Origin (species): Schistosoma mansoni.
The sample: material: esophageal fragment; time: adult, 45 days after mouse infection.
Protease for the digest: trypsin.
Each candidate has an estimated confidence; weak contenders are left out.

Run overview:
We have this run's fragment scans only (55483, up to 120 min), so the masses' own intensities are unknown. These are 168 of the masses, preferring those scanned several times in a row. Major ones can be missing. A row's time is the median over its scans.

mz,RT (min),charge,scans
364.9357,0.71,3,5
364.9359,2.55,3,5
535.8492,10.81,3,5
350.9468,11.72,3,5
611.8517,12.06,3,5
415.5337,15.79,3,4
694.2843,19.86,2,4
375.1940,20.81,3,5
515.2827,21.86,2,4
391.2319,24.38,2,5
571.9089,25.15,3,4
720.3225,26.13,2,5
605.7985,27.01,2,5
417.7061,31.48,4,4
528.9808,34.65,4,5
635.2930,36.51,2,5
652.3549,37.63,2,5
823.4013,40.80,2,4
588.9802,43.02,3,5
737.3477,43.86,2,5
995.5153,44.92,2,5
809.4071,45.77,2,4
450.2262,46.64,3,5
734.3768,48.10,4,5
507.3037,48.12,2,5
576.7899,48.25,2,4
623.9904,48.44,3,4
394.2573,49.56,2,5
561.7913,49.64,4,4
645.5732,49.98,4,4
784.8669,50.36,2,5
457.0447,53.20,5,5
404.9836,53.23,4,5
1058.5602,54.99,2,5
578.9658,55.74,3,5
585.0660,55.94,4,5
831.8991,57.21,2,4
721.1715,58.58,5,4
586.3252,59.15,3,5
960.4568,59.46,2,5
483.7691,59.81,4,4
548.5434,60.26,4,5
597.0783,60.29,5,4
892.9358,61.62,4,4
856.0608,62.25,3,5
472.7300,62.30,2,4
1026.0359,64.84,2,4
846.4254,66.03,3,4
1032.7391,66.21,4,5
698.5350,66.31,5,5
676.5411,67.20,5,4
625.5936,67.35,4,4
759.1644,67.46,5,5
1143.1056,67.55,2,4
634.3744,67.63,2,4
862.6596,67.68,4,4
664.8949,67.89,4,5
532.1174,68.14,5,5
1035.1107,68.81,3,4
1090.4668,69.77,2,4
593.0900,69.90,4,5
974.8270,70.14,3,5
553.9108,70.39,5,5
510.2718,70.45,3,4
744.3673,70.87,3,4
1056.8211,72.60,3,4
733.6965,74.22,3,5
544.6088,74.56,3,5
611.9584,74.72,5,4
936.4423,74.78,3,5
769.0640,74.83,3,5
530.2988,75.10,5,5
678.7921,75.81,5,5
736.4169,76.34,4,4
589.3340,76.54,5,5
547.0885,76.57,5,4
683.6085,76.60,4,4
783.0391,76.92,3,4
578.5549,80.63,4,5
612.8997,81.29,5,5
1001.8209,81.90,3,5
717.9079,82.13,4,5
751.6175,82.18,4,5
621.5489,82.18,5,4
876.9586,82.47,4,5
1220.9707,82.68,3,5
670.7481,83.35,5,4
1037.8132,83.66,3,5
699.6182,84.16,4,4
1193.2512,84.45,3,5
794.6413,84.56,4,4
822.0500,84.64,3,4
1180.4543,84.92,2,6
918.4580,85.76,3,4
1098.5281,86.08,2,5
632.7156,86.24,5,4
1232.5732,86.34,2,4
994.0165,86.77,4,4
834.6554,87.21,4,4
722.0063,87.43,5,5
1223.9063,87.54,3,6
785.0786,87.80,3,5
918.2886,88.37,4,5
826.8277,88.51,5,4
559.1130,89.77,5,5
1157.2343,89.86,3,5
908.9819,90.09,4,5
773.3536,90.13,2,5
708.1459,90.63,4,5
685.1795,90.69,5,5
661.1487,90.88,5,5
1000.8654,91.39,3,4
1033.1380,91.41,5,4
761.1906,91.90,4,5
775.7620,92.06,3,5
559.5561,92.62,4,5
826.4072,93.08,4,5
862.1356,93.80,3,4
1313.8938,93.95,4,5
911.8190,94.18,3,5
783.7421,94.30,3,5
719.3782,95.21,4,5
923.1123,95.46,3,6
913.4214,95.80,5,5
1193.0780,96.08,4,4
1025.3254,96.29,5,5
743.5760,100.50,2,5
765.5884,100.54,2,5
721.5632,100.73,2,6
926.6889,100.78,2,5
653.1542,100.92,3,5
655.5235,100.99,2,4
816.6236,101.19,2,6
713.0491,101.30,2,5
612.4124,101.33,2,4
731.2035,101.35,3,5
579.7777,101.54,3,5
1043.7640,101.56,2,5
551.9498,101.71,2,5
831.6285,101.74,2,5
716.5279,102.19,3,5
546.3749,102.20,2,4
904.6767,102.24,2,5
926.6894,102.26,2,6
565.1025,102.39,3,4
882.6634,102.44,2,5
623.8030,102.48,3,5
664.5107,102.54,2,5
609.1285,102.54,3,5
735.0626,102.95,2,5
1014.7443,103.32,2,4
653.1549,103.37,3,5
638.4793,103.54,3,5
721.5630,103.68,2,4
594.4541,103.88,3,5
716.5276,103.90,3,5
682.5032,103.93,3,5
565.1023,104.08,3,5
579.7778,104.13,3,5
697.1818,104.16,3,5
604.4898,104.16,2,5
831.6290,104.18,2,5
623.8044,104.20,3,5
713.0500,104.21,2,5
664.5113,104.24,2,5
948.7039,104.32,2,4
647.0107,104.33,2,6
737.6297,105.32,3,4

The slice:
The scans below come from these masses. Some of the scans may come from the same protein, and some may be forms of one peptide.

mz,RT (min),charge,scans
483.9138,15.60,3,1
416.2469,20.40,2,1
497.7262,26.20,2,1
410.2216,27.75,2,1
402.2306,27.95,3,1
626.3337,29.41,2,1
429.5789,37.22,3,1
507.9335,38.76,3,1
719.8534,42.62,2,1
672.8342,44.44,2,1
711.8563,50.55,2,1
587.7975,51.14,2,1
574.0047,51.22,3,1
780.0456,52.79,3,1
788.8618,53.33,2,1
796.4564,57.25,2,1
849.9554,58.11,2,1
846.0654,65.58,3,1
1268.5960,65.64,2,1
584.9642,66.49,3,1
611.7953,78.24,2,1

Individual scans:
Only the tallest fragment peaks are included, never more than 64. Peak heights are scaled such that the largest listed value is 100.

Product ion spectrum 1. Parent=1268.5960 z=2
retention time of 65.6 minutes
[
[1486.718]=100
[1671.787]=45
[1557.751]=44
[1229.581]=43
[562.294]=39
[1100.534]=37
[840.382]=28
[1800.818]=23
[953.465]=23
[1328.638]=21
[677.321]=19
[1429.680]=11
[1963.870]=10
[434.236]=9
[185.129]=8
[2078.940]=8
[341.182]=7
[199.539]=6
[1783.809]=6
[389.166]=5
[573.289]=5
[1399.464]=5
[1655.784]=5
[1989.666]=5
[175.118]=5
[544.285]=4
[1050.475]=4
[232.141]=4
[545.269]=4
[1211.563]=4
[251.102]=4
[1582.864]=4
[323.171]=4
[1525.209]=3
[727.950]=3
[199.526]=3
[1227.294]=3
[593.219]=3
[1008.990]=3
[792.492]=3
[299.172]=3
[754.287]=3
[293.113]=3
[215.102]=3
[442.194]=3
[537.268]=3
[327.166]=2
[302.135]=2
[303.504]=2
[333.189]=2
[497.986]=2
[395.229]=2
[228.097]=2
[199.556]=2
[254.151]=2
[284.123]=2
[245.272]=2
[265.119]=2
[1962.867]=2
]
Labelled peaks: y1 175.118, b2 185.129, internal-VD 215.102, y2 232.141, b3-H2O 254.151, internal-YE-CO 265.119, internal-SVD-H2O 284.123, internal-YE 293.113, internal-SVD 302.135, y3 333.189, b4-H2O 341.182, internal-SSVD 389.166, y4 434.236, y5-H2O 544.285, y5-NH3 545.269, y5 562.294, b6 573.289, y6 677.321, y7 840.382, y8 953.465, b10 1050.475, y9 1100.534, y10-H2O 1211.563, y10 1229.581, y11 1328.638, y12 1429.680, y13 1486.718, y14 1557.751, y15 1671.787, y16-NH3 1783.809, y16 1800.818, y17 1963.870, y18 2078.940
Likeliest peptide: LASSVDYENAGTVEFLYDQTTGR
Reliability: 0.99
From: Pyruvate carboxylase (A0A3Q0KND4)

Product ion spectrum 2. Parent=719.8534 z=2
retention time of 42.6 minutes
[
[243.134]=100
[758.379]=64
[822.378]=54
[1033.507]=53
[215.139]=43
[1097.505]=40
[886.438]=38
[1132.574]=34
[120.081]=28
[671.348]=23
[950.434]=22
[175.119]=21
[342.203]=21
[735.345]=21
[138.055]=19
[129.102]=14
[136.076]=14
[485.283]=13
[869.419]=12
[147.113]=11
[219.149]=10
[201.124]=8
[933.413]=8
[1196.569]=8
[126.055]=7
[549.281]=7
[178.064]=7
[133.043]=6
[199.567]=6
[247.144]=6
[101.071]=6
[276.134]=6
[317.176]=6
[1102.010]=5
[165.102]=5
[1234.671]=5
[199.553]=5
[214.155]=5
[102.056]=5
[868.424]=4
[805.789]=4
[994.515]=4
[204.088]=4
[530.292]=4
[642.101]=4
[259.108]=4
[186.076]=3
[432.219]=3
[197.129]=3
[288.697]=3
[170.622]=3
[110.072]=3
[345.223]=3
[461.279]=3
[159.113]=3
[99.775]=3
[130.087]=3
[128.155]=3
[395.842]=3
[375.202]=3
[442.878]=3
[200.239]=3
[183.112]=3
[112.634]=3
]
Labelled peaks: immonium Q 101.071, immonium E 102.056, immonium F 120.081, y1 175.119, a2 215.139, internal-VF-CO 219.149, b2 243.134, internal-VF 247.144, internal-FQ 276.134, b3 342.203, y3 345.223, internal-VFQ 375.202, y5-CH4SO 485.283, y5 549.281, y7-CH4SO 671.348, y7 735.345, y8-CH4SO 758.379, y8 822.378, y9-CH4SO 886.438, y9-NH3 933.413, y9 950.434, y10-CH4SO 1033.507, y10 1097.505, y11-CH4SO 1132.574, y11 1196.569
Likeliest peptide: IEVFQSGEGM[Oxidation]GIR
Reliability: 0.99
From: Pyruvate carboxylase (A0A3Q0KND4)

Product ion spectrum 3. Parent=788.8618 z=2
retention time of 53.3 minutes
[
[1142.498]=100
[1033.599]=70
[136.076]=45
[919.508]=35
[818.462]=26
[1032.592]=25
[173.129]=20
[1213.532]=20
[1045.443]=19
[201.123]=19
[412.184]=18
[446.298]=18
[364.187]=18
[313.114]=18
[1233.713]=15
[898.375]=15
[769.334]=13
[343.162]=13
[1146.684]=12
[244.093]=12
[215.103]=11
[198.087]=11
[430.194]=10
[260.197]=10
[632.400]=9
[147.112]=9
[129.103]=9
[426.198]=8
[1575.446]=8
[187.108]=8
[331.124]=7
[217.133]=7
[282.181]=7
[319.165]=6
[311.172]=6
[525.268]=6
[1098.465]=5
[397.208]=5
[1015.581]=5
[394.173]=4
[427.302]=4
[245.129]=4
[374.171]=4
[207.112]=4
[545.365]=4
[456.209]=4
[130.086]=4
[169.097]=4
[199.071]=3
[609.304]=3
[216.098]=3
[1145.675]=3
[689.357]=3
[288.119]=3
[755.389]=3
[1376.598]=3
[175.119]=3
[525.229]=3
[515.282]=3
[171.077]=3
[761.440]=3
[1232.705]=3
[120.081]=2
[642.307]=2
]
Labelled peaks: immonium F 120.081, immonium Y 136.076, a2 173.129, y1 175.119, b2 201.123, b3 364.187, internal-PFE 374.171, y5 609.304, y6 769.334, y7 898.375, y8 1045.443, y9 1142.498, y10 1213.532, y11 1376.598
Likeliest peptide: SLYAPFEC[Carbamidomethyl]TTTMR
Reliability: 0.99
From: Pyruvate carboxylase (A0A3Q0KND4)
Apparently also in the isolation window: VDQSILTGESVSVIK, 2+, precursor 787.94. Ions: y1 147.112, b2 215.103, y2 260.197, b3 343.162, b4 430.194, y4 446.298, y5 545.365, y6 632.400, y7 761.440, y8 818.462, y9 919.508, y10 1032.592, y11 1145.675, y12 1232.705

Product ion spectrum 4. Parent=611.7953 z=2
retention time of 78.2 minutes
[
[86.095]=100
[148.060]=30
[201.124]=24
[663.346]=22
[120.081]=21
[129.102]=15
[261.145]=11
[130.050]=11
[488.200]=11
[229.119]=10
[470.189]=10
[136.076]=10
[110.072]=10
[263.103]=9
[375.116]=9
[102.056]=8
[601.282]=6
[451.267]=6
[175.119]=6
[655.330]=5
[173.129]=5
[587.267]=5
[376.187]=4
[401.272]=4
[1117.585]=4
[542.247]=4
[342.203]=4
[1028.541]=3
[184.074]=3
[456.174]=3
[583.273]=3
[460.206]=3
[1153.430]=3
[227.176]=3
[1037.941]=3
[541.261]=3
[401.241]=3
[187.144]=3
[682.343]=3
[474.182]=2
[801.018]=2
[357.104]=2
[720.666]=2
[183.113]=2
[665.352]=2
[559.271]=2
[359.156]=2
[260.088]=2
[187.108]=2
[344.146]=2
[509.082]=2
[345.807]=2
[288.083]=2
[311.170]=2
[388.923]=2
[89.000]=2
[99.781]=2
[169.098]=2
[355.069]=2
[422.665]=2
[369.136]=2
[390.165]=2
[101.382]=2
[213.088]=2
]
Labelled peaks: immonium L/I 86.095, immonium E 102.056, immonium F 120.081, y1-H2O 130.050, y1 148.060, b2-H2O 169.098, b2 187.108, internal-DL-CO 201.124, internal-LL 227.176, internal-DL 229.119, internal-SGD 260.088, y2 261.145, internal-FD 263.103, internal-GDD 288.083, internal-DLL 342.203, internal-DDL 344.146, b4 359.156, internal-SGDD 375.116, internal-LFD 376.187, b5-H2O 456.174, b5 474.182, a6 559.271, b6 587.267, b7-H2O 682.343
Likeliest peptide: VSGDDLLFDIE
Reliability: 0.99
From: Pyruvate carboxylase (A0A3Q0KND4)

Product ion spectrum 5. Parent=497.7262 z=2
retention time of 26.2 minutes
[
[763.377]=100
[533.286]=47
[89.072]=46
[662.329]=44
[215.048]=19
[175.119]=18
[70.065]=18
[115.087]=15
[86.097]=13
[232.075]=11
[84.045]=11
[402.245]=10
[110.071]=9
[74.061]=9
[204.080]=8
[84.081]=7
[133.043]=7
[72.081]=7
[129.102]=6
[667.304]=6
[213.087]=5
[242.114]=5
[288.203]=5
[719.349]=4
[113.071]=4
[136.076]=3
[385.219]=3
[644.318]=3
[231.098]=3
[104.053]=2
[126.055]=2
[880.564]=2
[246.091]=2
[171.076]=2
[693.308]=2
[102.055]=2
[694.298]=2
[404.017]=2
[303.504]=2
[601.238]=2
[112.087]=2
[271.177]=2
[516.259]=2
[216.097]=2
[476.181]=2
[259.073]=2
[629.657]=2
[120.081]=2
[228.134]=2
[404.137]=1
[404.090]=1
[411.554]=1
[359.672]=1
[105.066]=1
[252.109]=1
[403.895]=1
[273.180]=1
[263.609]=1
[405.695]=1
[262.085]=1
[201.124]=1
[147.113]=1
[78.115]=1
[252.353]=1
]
Labelled peaks: immonium T 74.061, immonium E-H2O 84.045, immonium L/I 86.097, immonium E 102.055, immonium M 104.053, immonium R-NH3 112.087, immonium C(cam) 133.043, y1 175.119, a2 204.080, internal-TE-H2O 213.087, internal-NI 228.134, internal-TE 231.098, b2 232.075, internal-MN 246.091, internal-C[Carbamidomethyl]T 262.085, y2-NH3 271.177, y2 288.203, y3-NH3 385.219, y3 402.245, internal-TEMN 476.181, y4-NH3 516.259, y4 533.286, y5-H2O 644.318, y5 662.329, y6 763.377
Likeliest peptide: AC[Carbamidomethyl]TEMNIR
Reliability: 0.99
From: Pyruvate carboxylase (A0A3Q0KND4)

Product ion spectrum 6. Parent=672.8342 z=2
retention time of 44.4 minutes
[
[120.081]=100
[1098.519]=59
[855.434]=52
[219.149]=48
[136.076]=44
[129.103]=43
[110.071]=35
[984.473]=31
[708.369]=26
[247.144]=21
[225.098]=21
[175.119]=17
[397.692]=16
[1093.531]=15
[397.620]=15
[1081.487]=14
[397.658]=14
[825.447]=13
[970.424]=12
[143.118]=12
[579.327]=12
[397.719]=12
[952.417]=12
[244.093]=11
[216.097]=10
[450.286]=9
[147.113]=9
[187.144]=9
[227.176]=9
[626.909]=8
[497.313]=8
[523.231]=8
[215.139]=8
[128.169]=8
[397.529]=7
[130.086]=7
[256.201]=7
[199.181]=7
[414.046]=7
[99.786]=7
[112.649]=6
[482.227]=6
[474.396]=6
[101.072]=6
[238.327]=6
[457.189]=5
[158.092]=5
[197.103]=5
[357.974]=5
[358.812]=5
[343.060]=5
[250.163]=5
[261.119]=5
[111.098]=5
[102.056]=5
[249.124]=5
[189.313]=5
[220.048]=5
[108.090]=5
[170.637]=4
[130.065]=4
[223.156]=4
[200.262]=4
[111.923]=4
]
Labelled peaks: immonium E 102.056, immonium F 120.081, y1-H2O 129.103, y1-NH3 130.086, y1 147.113, internal-NE-CO 216.097, a2 219.149, internal-NE 244.093, b2 247.144, y3 450.286, y4 579.327, y5 708.369, y6 855.434, y7 984.473, y8-NH3 1081.487, y8 1098.519
Likeliest peptide: VFNEFEEFRK
Reliability: 0.99
From: Pyruvate carboxylase (A0A3Q0KND4)

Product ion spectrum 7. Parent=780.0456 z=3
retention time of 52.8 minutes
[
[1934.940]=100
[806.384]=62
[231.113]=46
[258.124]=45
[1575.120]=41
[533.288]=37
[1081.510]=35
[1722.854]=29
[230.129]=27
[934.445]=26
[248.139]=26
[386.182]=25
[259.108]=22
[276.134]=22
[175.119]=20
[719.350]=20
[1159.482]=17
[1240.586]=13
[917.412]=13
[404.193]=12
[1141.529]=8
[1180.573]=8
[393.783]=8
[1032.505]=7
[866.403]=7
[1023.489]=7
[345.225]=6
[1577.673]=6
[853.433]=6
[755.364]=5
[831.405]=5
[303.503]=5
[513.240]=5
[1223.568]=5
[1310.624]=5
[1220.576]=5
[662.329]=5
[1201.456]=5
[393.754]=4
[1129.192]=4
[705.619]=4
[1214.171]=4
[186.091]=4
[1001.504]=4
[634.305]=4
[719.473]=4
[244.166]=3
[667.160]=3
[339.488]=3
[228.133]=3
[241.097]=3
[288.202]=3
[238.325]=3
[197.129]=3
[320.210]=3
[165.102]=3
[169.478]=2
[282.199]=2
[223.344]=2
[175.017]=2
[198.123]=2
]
Labelled peaks: y1 175.119, a2 248.139, b2-H2O 258.124, b2-NH3 259.108, b2 276.134, y2 288.202, y3 345.225, b3-H2O 386.182, b3 404.193, internal-PDSGR 513.240, y5 533.288, y6 662.329, y7 719.350, y8 806.384, y9-NH3 917.412, y9 934.445, y19-NH3^2 1023.489, y10 1081.510, b10-NH3 1141.529, y11 1180.573, b11-NH3 1240.586, y16 1722.854, y18 1934.940
Likeliest peptide: QFQPDSGRIEVFQSGEGMGIR
Reliability: 0.99
From: Pyruvate carboxylase (A0A3Q0KND4)

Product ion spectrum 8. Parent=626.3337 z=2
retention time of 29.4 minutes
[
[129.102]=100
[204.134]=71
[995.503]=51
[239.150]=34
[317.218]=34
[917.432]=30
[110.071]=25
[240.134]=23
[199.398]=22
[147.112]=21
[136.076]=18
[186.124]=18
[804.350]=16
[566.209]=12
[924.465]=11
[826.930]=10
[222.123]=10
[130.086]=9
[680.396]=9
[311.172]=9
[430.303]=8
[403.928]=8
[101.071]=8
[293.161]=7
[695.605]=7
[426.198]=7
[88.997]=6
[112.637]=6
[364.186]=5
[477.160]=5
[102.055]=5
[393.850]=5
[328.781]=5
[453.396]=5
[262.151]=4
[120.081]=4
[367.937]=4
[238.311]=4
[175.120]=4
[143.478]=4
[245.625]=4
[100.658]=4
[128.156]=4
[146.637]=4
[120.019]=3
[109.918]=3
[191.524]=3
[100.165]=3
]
Labelled peaks: a1 101.071, immonium E 102.055, y1-H2O 129.102, y1-NH3 130.086, immonium Y 136.076, y1 147.112, y2-H2O 186.124, y2 204.134, b2-H2O 239.150, b2-NH3 240.134, b3-NH3 311.172, y3 317.218, internal-SYL 364.186, b4-NH3 426.198, y4 430.303, y6 680.396, b7-H2O 804.350, b8-H2O 917.432, y8 924.465, y9 995.503
Likeliest peptide: QKADESYLIGK
Reliability: 0.99
From: Pyruvate carboxylase (A0A3Q0KND4)

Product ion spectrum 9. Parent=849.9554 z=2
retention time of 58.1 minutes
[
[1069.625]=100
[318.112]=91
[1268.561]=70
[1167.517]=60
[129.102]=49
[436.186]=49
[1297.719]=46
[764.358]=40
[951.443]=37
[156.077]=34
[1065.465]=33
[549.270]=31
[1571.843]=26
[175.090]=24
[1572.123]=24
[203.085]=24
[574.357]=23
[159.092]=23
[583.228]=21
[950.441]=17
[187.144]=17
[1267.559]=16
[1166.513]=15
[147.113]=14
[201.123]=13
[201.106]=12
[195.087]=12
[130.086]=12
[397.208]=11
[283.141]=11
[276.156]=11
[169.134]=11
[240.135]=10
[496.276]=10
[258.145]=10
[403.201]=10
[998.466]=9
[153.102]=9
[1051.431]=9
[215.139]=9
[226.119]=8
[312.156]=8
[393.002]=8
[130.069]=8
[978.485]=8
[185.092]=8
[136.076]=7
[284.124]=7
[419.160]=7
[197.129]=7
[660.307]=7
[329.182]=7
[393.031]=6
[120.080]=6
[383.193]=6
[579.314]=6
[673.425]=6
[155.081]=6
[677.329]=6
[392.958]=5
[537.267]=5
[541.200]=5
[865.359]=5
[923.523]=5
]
Labelled peaks: y1-H2O 129.102, y1-NH3 130.086, y1 147.113, b3-H2O 240.135, b3 258.145, y5 574.357, y6 673.425, y10 1069.625, y12 1297.719
Likeliest peptide: GSIGSPMPGELVTINVK
Reliability: 0.90
From: Pyruvate carboxylase (A0A3Q0KND4)
Apparently also in the isolation window: MADLTTDWSQLC[Carbamidomethyl]EK, 2+, precursor 849.38. Ions: b2 203.085, y2 276.156, b3 318.112, y3 436.186, y4 549.270, y5 677.329, y6 764.358, y7 950.441, y8 1065.465, y9 1166.513, y10 1267.559

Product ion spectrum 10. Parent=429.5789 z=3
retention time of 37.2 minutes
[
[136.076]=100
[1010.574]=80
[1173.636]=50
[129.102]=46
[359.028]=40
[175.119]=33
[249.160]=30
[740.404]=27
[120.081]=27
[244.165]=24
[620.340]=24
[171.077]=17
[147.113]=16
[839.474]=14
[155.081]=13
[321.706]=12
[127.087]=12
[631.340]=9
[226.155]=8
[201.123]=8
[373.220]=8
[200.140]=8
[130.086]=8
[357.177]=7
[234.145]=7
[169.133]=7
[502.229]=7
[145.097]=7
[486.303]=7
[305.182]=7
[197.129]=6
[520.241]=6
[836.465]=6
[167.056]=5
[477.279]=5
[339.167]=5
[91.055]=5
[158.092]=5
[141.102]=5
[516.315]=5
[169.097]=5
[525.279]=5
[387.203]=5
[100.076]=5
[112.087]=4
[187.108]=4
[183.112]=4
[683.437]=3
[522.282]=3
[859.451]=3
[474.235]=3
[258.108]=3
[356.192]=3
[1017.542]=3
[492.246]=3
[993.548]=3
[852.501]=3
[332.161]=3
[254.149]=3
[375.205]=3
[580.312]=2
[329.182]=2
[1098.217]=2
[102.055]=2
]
Labelled peaks: immonium R-NH3 112.087, internal-GP-CO 127.087, immonium Y 136.076, internal-GP 155.081, y1-NH3 158.092, internal-PV-CO 169.133, y1 175.119, internal-PV 197.129, a2 249.160, internal-GPV 254.149, y5^2 321.706, y3-NH3 356.192, y3 373.220, y8^2 477.279, y4 486.303, y6-NH3 740.404, y7-NH3 839.474, b9-H2O 993.548, y9 1010.574, y10 1173.636
Likeliest peptide: IYGPVDRLPTR
Reliability: 0.99
From: Pyruvate carboxylase (A0A3Q0KND4)

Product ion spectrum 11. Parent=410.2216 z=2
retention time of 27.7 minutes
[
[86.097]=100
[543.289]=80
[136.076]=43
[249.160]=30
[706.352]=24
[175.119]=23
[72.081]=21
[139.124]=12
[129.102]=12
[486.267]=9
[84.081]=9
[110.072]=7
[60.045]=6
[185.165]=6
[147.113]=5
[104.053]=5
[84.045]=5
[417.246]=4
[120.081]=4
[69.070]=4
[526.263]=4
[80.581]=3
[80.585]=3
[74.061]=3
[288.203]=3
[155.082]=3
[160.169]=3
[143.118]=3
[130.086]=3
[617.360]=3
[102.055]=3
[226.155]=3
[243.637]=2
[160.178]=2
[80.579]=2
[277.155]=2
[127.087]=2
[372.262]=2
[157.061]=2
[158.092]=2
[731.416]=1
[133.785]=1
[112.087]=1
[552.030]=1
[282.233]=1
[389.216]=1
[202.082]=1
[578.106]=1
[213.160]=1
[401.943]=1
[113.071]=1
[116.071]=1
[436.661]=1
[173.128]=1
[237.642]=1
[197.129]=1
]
Against scan 10, this peptide measures about 467.29 Da lighter. Shared peaks include that scan's y1. Moved by the same mass, divided by the ion's charge: that scan's y8^2 to 243.637 (y4^2 here), y9 to 543.289 (y5 here), y10 to 706.352 (y6 here).
Labelled peaks: immonium V 72.081, immonium L/I 86.097, immonium R-NH3 112.087, internal-GP-CO 127.087, immonium Y 136.076, internal-GP 155.082, y1-NH3 158.092, y1 175.119, internal-PV 197.129, y4^2 243.637, a2 249.160, b2 277.155, y3 389.216, y4 486.267, y5-NH3 526.263, y5 543.289, y6 706.352
Likeliest peptide: IYGPVDR
Reliability: 0.98
From: Pyruvate carboxylase (A0A3Q0KND4)

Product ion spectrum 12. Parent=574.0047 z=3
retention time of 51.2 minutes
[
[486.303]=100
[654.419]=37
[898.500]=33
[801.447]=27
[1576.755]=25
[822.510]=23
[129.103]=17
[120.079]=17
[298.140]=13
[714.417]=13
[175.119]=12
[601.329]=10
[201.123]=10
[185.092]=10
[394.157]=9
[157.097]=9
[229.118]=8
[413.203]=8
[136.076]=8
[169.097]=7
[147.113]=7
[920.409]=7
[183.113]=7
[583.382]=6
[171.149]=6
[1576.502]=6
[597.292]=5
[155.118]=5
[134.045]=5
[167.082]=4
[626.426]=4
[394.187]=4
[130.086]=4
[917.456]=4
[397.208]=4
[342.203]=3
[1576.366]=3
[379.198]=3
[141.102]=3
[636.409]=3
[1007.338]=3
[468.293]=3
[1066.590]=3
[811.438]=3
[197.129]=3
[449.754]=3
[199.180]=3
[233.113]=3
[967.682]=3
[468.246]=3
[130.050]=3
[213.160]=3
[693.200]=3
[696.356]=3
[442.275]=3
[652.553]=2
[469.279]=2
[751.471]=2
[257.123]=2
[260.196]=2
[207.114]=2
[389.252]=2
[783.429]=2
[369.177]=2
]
Labelled peaks: internal-AP-CO 141.102, internal-PS-CO 157.097, internal-PS-H2O 167.082, internal-AP 169.097, y1 175.119, internal-SL-H2O 183.113, internal-PS 185.092, internal-SL 201.123, internal-LV 213.160, internal-VE 229.118, internal-LVE 342.203, y3 389.252, internal-PSLD 413.203, y8^2 449.754, y4-H2O 468.293, y4-NH3 469.279, y4 486.303, b5 583.382, y5 601.329, a6 626.426, b6-H2O 636.409, b6 654.419, y6 714.417, b7 751.471, y7-H2O 783.429, y7 801.447, b8 822.510, y8 898.500, y10 1066.590
Likeliest peptide: KLVEIAPAPSLDPTIR
Reliability: 0.99
From: Pyruvate carboxylase (A0A3Q0KND4)

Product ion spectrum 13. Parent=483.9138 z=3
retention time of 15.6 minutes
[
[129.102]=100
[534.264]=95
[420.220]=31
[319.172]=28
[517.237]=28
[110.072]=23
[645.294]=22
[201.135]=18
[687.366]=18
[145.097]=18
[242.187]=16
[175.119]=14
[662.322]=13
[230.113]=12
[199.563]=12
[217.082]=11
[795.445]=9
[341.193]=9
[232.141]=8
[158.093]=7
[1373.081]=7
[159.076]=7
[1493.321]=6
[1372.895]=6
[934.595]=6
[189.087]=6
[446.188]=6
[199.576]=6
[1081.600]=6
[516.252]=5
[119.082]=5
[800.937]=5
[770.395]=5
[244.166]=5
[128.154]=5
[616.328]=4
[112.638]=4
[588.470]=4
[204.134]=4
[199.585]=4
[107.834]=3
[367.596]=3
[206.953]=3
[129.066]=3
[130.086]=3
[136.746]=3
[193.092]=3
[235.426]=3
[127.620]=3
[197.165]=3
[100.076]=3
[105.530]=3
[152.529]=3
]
Labelled peaks: internal-GA 129.066, y1-NH3 158.093, internal-TG 159.076, y1 175.119, internal-TS 189.087, internal-TD 217.082, internal-TQ 230.113, y2 232.141, b2 242.187, y3 319.172, y4 420.220, y5-H2O 516.252, y5-NH3 517.237, y5 534.264, b6 616.328, y6-NH3 645.294, y6 662.322, b7 687.366
Likeliest peptide: LKTDTGATQNTSGR
Reliability: 0.95
From: Pyruvate carboxylase (A0A3Q0KND4)

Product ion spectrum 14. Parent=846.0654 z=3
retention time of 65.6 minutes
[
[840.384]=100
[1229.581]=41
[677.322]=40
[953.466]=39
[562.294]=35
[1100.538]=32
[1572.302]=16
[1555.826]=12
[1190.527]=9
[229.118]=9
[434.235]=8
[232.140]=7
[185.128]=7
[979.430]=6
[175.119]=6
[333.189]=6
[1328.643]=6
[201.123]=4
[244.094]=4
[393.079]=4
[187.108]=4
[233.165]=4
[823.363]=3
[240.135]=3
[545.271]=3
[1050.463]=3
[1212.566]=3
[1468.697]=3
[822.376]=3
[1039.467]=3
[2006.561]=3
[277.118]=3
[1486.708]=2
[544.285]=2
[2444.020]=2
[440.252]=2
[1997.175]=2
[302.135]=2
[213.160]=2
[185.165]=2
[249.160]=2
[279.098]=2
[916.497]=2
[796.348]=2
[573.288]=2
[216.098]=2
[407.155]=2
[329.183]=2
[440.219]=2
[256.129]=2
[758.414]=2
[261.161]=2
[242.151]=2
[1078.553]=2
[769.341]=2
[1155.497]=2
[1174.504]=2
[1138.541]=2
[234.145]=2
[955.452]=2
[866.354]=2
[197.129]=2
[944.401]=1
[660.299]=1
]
The same neutral mass as scan 1, in a different charge state and at about the same time. Shared peaks include scan 1's y5, y6, y7, y8, y9, y10, y11 and y13.
Labelled peaks: y1 175.119, b2 185.128, internal-SV 187.108, internal-TV 201.123, internal-EN-CO 216.098, internal-VE 229.118, y2 232.140, internal-FL-CO 233.165, internal-EN 244.094, internal-FL 261.161, internal-EF 277.118, internal-DY 279.098, internal-SVD 302.135, internal-AGTV 329.183, y3 333.189, internal-YEN 407.155, y4 434.235, b5-H2O 440.252, y5-H2O 544.285, y5-NH3 545.271, y5 562.294, b6 573.288, y6-NH3 660.299, y6 677.322, y7-H2O 822.376, y7-NH3 823.363, y7 840.384, y8 953.466, b9 979.430, b10 1050.463, y9 1100.538, b12-H2O 1190.527, y10 1229.581, y11 1328.643, y13-H2O 1468.697, y13 1486.708
Likeliest peptide: LASSVDYENAGTVEFLYDQTTGR
Reliability: 0.99
From: Pyruvate carboxylase (A0A3Q0KND4)
Apparently also in the isolation window: VIISAPSADAPMFVVGVNENSYEK, 3+, precursor 846.43. Ions: b2 213.160, y6 769.341, y9 1039.467, y10 1138.541, b16 1555.826

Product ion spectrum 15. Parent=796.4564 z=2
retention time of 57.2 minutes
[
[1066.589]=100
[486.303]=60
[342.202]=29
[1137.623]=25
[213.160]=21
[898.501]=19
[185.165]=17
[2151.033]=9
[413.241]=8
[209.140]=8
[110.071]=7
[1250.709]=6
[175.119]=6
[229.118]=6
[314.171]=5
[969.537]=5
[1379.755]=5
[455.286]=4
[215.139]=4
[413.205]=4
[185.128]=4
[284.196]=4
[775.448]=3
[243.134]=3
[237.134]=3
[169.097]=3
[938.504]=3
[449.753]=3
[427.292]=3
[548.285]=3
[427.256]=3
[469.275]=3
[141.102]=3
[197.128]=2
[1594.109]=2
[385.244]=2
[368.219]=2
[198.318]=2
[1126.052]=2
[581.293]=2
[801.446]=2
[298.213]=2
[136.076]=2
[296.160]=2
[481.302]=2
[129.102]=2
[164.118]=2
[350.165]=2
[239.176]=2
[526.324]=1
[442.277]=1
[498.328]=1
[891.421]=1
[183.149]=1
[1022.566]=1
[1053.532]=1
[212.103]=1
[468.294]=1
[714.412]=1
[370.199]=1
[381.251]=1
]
Relative to scan 12, the neutral mass is about 128.09 Da lighter. The peaks in common include that scan's y1, y4, y6, y7, y8, y8^2 and y10. Shifted by that mass: that scan's b5 to 455.286 (b4 here), b6 to 526.324 (b5 here).
Labelled peaks: internal-AP-CO 141.102, internal-AP 169.097, y1 175.119, internal-IA 185.128, a2 185.165, internal-TI-H2O 197.128, b2 213.160, internal-TI 215.139, internal-VE 229.118, internal-EI 243.134, internal-EIA-H2O 296.160, internal-EIA 314.171, b3 342.202, internal-PSLD 413.205, internal-VEIA 413.241, a4 427.292, y8^2 449.753, b4 455.286, y4-H2O 468.294, y4-NH3 469.275, y4 486.303, a5 498.328, b5 526.324, internal-PAPSLD 581.293, y6 714.412, y7 801.446, y8 898.501, y9 969.537, y10 1066.589, y11 1137.623, y12 1250.709, y13 1379.755
Likeliest peptide: LVEIAPAPSLDPTIR
Reliability: 0.99
From: Pyruvate carboxylase (A0A3Q0KND4)

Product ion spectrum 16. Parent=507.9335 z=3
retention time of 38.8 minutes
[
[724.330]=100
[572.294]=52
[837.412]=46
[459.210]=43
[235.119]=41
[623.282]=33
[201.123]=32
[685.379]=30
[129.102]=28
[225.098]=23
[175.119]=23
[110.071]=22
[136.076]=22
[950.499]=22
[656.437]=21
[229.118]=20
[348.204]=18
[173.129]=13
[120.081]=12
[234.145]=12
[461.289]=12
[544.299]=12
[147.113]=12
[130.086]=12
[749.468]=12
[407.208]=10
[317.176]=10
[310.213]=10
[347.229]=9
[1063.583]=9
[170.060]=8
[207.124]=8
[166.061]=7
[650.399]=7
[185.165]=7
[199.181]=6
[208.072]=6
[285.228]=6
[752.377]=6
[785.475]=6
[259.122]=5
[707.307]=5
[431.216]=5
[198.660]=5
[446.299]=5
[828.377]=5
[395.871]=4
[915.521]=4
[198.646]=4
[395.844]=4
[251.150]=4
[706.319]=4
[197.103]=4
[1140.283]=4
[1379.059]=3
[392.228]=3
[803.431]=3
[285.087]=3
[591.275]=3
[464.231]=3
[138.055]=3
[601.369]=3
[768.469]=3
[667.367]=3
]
Labelled peaks: immonium H 110.071, y1 175.119, a2 197.103, internal-HP-CO 207.124, b2 225.098, internal-HP 235.119, internal-HL 251.150, internal-PHL 348.204, y3 407.208, a4 431.216, b4 459.210, internal-PHLL 461.289, a5 544.299, b5 572.294, y5 623.282, b6-H2O 667.367, b6 685.379, y6-H2O 706.319, y6-NH3 707.307, y6 724.330, y7 837.412, y8 950.499, y9 1063.583
Likeliest peptide: SHPHLLITDTTMR
Reliability: 0.99
From: Pyruvate carboxylase (A0A3Q0KND4)

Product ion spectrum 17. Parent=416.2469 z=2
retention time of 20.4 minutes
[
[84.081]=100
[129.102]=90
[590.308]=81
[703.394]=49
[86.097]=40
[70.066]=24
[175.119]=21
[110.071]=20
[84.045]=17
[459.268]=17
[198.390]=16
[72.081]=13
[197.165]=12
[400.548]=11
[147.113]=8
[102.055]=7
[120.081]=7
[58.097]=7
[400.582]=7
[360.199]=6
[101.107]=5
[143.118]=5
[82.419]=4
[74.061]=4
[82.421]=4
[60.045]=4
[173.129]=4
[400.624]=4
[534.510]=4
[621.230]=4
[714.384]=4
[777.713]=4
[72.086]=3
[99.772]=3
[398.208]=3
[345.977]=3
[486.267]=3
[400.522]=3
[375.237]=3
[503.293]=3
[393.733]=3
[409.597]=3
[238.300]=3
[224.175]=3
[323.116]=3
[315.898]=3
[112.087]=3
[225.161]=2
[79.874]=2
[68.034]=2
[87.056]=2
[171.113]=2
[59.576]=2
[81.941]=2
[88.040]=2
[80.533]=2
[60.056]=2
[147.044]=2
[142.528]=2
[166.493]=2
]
Labelled peaks: immonium V 72.081, immonium K-NH3 84.081, immonium L/I 86.097, immonium N 87.056, a1 101.107, immonium R-NH3 112.087, y1 175.119, b2-H2O 224.175, b2-NH3 225.161, y3 360.199, y4 459.268, y5 590.308, y6 703.394
Likeliest peptide: KLMVANR
Reliability: 0.99
From: Pyruvate carboxylase (A0A3Q0KND4)

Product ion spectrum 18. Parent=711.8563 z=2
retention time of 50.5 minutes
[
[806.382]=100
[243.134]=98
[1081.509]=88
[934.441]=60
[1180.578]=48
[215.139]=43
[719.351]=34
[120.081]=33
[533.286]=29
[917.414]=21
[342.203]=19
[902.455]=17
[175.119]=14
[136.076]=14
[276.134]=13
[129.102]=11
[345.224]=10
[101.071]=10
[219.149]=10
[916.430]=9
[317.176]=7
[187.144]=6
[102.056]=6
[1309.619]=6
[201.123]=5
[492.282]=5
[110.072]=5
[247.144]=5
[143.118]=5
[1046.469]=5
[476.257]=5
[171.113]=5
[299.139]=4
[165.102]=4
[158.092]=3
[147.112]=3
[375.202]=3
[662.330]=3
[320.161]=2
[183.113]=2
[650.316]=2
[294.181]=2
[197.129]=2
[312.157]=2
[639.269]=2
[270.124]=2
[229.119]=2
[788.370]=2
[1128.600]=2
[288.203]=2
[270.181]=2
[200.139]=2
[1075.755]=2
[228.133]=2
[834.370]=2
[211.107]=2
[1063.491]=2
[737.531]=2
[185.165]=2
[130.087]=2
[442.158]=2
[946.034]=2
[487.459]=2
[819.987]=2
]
Against scan 2, this peptide measures about 15.99 Da lighter. Shared peaks include that scan's b2, b3, y1 and y3. Shifted by that mass: that scan's y5 to 533.286, y7 to 719.351, y8 to 806.382, y9 to 934.441, y10 to 1081.509.
Labelled peaks: immonium Q 101.071, immonium E 102.056, immonium F 120.081, internal-GI-CO 143.118, y1-NH3 158.092, internal-GI 171.113, y1 175.119, internal-EV-CO 201.123, internal-EV-H2O 211.107, a2 215.139, internal-VF-CO 219.149, internal-EV 229.119, b2 243.134, internal-VF 247.144, internal-FQ 276.134, y2 288.203, b3 342.203, y3 345.224, internal-VFQ 375.202, y5 533.286, y6 662.330, y7 719.351, y8-H2O 788.370, y8 806.382, y9-H2O 916.430, y9-NH3 917.414, y9 934.441, y10-H2O 1063.491, y10 1081.509, y11 1180.578, y12 1309.619
Likeliest peptide: IEVFQSGEGMGIR
Reliability: 0.99
From: Pyruvate carboxylase (A0A3Q0KND4)

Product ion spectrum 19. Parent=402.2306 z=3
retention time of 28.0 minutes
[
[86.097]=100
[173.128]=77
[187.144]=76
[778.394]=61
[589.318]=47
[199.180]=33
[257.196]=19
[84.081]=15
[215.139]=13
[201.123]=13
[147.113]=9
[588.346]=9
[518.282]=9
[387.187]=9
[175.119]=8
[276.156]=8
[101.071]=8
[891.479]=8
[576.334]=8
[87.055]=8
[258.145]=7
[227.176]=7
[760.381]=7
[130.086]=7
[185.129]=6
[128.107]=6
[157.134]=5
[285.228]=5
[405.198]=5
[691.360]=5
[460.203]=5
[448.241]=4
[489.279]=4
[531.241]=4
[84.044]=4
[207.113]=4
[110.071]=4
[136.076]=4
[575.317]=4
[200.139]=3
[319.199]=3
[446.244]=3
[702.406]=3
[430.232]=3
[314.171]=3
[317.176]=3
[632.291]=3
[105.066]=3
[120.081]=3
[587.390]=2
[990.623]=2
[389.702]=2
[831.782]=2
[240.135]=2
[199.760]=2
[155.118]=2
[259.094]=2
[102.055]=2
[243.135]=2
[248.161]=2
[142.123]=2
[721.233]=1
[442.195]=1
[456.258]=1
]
Labelled peaks: immonium E-H2O 84.044, immonium K-NH3 84.081, immonium L/I 86.097, immonium E 102.055, y1-NH3 130.086, y1 147.113, a2 173.128, internal-IL-CO 199.180, b2 201.123, internal-IL 227.176, internal-KE-H2O 240.135, y2 248.161, internal-KE 258.145, y3 319.199, y7^2 389.702, y4-H2O 430.232, y8^2 446.244, y4 448.241, internal-SDKE 460.203, y5 576.334, y6 691.360, y7-H2O 760.381, y7 778.394, y8 891.479
Likeliest peptide: SILISDKEATK
Reliability: 0.99
From: Pyruvate carboxylase (A0A3Q0KND4)

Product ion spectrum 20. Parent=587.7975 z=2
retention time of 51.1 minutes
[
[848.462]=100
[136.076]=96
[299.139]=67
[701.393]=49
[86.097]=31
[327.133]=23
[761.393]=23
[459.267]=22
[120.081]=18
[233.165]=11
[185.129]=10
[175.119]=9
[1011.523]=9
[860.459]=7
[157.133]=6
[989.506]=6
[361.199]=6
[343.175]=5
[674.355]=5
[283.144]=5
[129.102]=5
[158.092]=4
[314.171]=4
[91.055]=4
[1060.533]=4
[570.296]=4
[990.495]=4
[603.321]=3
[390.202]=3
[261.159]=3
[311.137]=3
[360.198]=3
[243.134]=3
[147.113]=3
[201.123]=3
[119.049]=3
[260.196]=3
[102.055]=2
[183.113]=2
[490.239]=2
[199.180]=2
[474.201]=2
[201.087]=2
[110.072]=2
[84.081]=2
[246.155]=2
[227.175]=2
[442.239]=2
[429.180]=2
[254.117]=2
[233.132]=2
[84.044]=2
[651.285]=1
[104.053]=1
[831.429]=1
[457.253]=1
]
Labelled peaks: immonium E-H2O 84.044, immonium L/I 86.097, immonium E 102.055, immonium F 120.081, immonium Y 136.076, y1-NH3 158.092, y1 175.119, internal-FI-CO 233.165, internal-IE 243.134, y2 246.155, internal-FI 261.159, internal-YF-CO 283.144, a2 299.139, internal-YF 311.137, b2 327.133, y3-NH3 343.175, y3 360.198, internal-FIE 390.202, y4-NH3 442.239, y4 459.267, b3 474.201, y5-H2O 570.296, y6 701.393, y7-NH3 831.429, y7 848.462, y8 1011.523
Likeliest peptide: YYFIEVNAR
Reliability: 0.99
From: Pyruvate carboxylase (A0A3Q0KND4)
Apparently also in the isolation window: LAEVSAIEWR, 2+, precursor 587.32. Ions: b2 185.129, b3 314.171, y2 361.199, y3 490.239, y4 603.321, y6 761.393, y7 860.459, y8 989.506

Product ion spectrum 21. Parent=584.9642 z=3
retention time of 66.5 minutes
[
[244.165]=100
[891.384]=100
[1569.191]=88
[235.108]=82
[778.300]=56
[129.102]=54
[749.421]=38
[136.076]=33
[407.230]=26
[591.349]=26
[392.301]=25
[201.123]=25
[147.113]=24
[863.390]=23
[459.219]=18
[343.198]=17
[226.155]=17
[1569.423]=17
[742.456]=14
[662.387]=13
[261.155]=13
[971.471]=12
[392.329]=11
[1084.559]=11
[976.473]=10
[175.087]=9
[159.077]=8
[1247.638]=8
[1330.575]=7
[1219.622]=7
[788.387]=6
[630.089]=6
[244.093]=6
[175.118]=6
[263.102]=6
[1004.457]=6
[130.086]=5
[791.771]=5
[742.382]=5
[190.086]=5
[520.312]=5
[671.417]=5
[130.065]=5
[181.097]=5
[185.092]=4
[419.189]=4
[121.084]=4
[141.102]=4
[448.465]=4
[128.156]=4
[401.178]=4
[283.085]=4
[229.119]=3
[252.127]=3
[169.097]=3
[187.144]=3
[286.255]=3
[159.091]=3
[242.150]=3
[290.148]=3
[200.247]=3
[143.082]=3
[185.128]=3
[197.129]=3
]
Labelled peaks: y1-H2O 129.102, y1-NH3 130.086, immonium Y 136.076, internal-AA 143.082, y1 147.113, internal-SA 159.077, internal-AL 185.128, internal-LS 201.123, y2-H2O 226.155, internal-DL 229.119, a2 235.108, y2 244.165, b2 263.102, internal-LSAA 343.198, internal-DER 401.178, y3 407.230, y4 520.312, y5 591.349, y6 662.387, y7 749.421, b6 778.300, a7 863.390, b7 891.384
Likeliest peptide: DFDERDLLSAALYPK
Reliability: 0.99
From: Pyruvate carboxylase (A0A3Q0KND4)

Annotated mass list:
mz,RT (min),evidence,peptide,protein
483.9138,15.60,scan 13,LKTDTGATQNTSGR,Pyruvate carboxylase (A0A3Q0KND4)
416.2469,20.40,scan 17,KLMVANR,Pyruvate carboxylase (A0A3Q0KND4)
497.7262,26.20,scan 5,AC[Carbamidomethyl]TEMNIR,Pyruvate carboxylase (A0A3Q0KND4)
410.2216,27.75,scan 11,IYGPVDR,Pyruvate carboxylase (A0A3Q0KND4)
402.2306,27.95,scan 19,SILISDKEATK,Pyruvate carboxylase (A0A3Q0KND4)
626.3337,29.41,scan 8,QKADESYLIGK,Pyruvate carboxylase (A0A3Q0KND4)
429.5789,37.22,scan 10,IYGPVDRLPTR,Pyruvate carboxylase (A0A3Q0KND4)
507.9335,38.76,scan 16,SHPHLLITDTTMR,Pyruvate carboxylase (A0A3Q0KND4)
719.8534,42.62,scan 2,IEVFQSGEGM[Oxidation]GIR,Pyruvate carboxylase (A0A3Q0KND4)
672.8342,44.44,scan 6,VFNEFEEFRK,Pyruvate carboxylase (A0A3Q0KND4)
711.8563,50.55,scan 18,IEVFQSGEGMGIR,Pyruvate carboxylase (A0A3Q0KND4)
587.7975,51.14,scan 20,YYFIEVNAR,Pyruvate carboxylase (A0A3Q0KND4)
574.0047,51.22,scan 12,KLVEIAPAPSLDPTIR,Pyruvate carboxylase (A0A3Q0KND4)
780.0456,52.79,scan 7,QFQPDSGRIEVFQSGEGMGIR,Pyruvate carboxylase (A0A3Q0KND4)
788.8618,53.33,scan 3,SLYAPFEC[Carbamidomethyl]TTTMR,Pyruvate carboxylase (A0A3Q0KND4)
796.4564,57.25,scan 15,LVEIAPAPSLDPTIR,Pyruvate carboxylase (A0A3Q0KND4)
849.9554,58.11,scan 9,GSIGSPMPGELVTINVK,Pyruvate carboxylase (A0A3Q0KND4)
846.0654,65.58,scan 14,LASSVDYENAGTVEFLYDQTTGR,Pyruvate carboxylase (A0A3Q0KND4)
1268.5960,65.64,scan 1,LASSVDYENAGTVEFLYDQTTGR,Pyruvate carboxylase (A0A3Q0KND4)
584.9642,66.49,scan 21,DFDERDLLSAALYPK,Pyruvate carboxylase (A0A3Q0KND4)
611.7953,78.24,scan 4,VSGDDLLFDIE,Pyruvate carboxylase (A0A3Q0KND4)

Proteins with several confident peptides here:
- Scans 1, 2, 3, 4, 5, 6, 7, 8, 9, 10, 11, 12, 13, 14, 15, 16, 17, 18, 19, 20 and 21: 19 peptides of Pyruvate carboxylase (A0A3Q0KND4). These scans cover residues 29-42, 46-52, 62-69, 85-95, 280-295, 305-336, 394-414, 568-580, 852-864, 1010-1045, 1095-1105, 1119-1135 and 1177-1187 of its 1187 residues.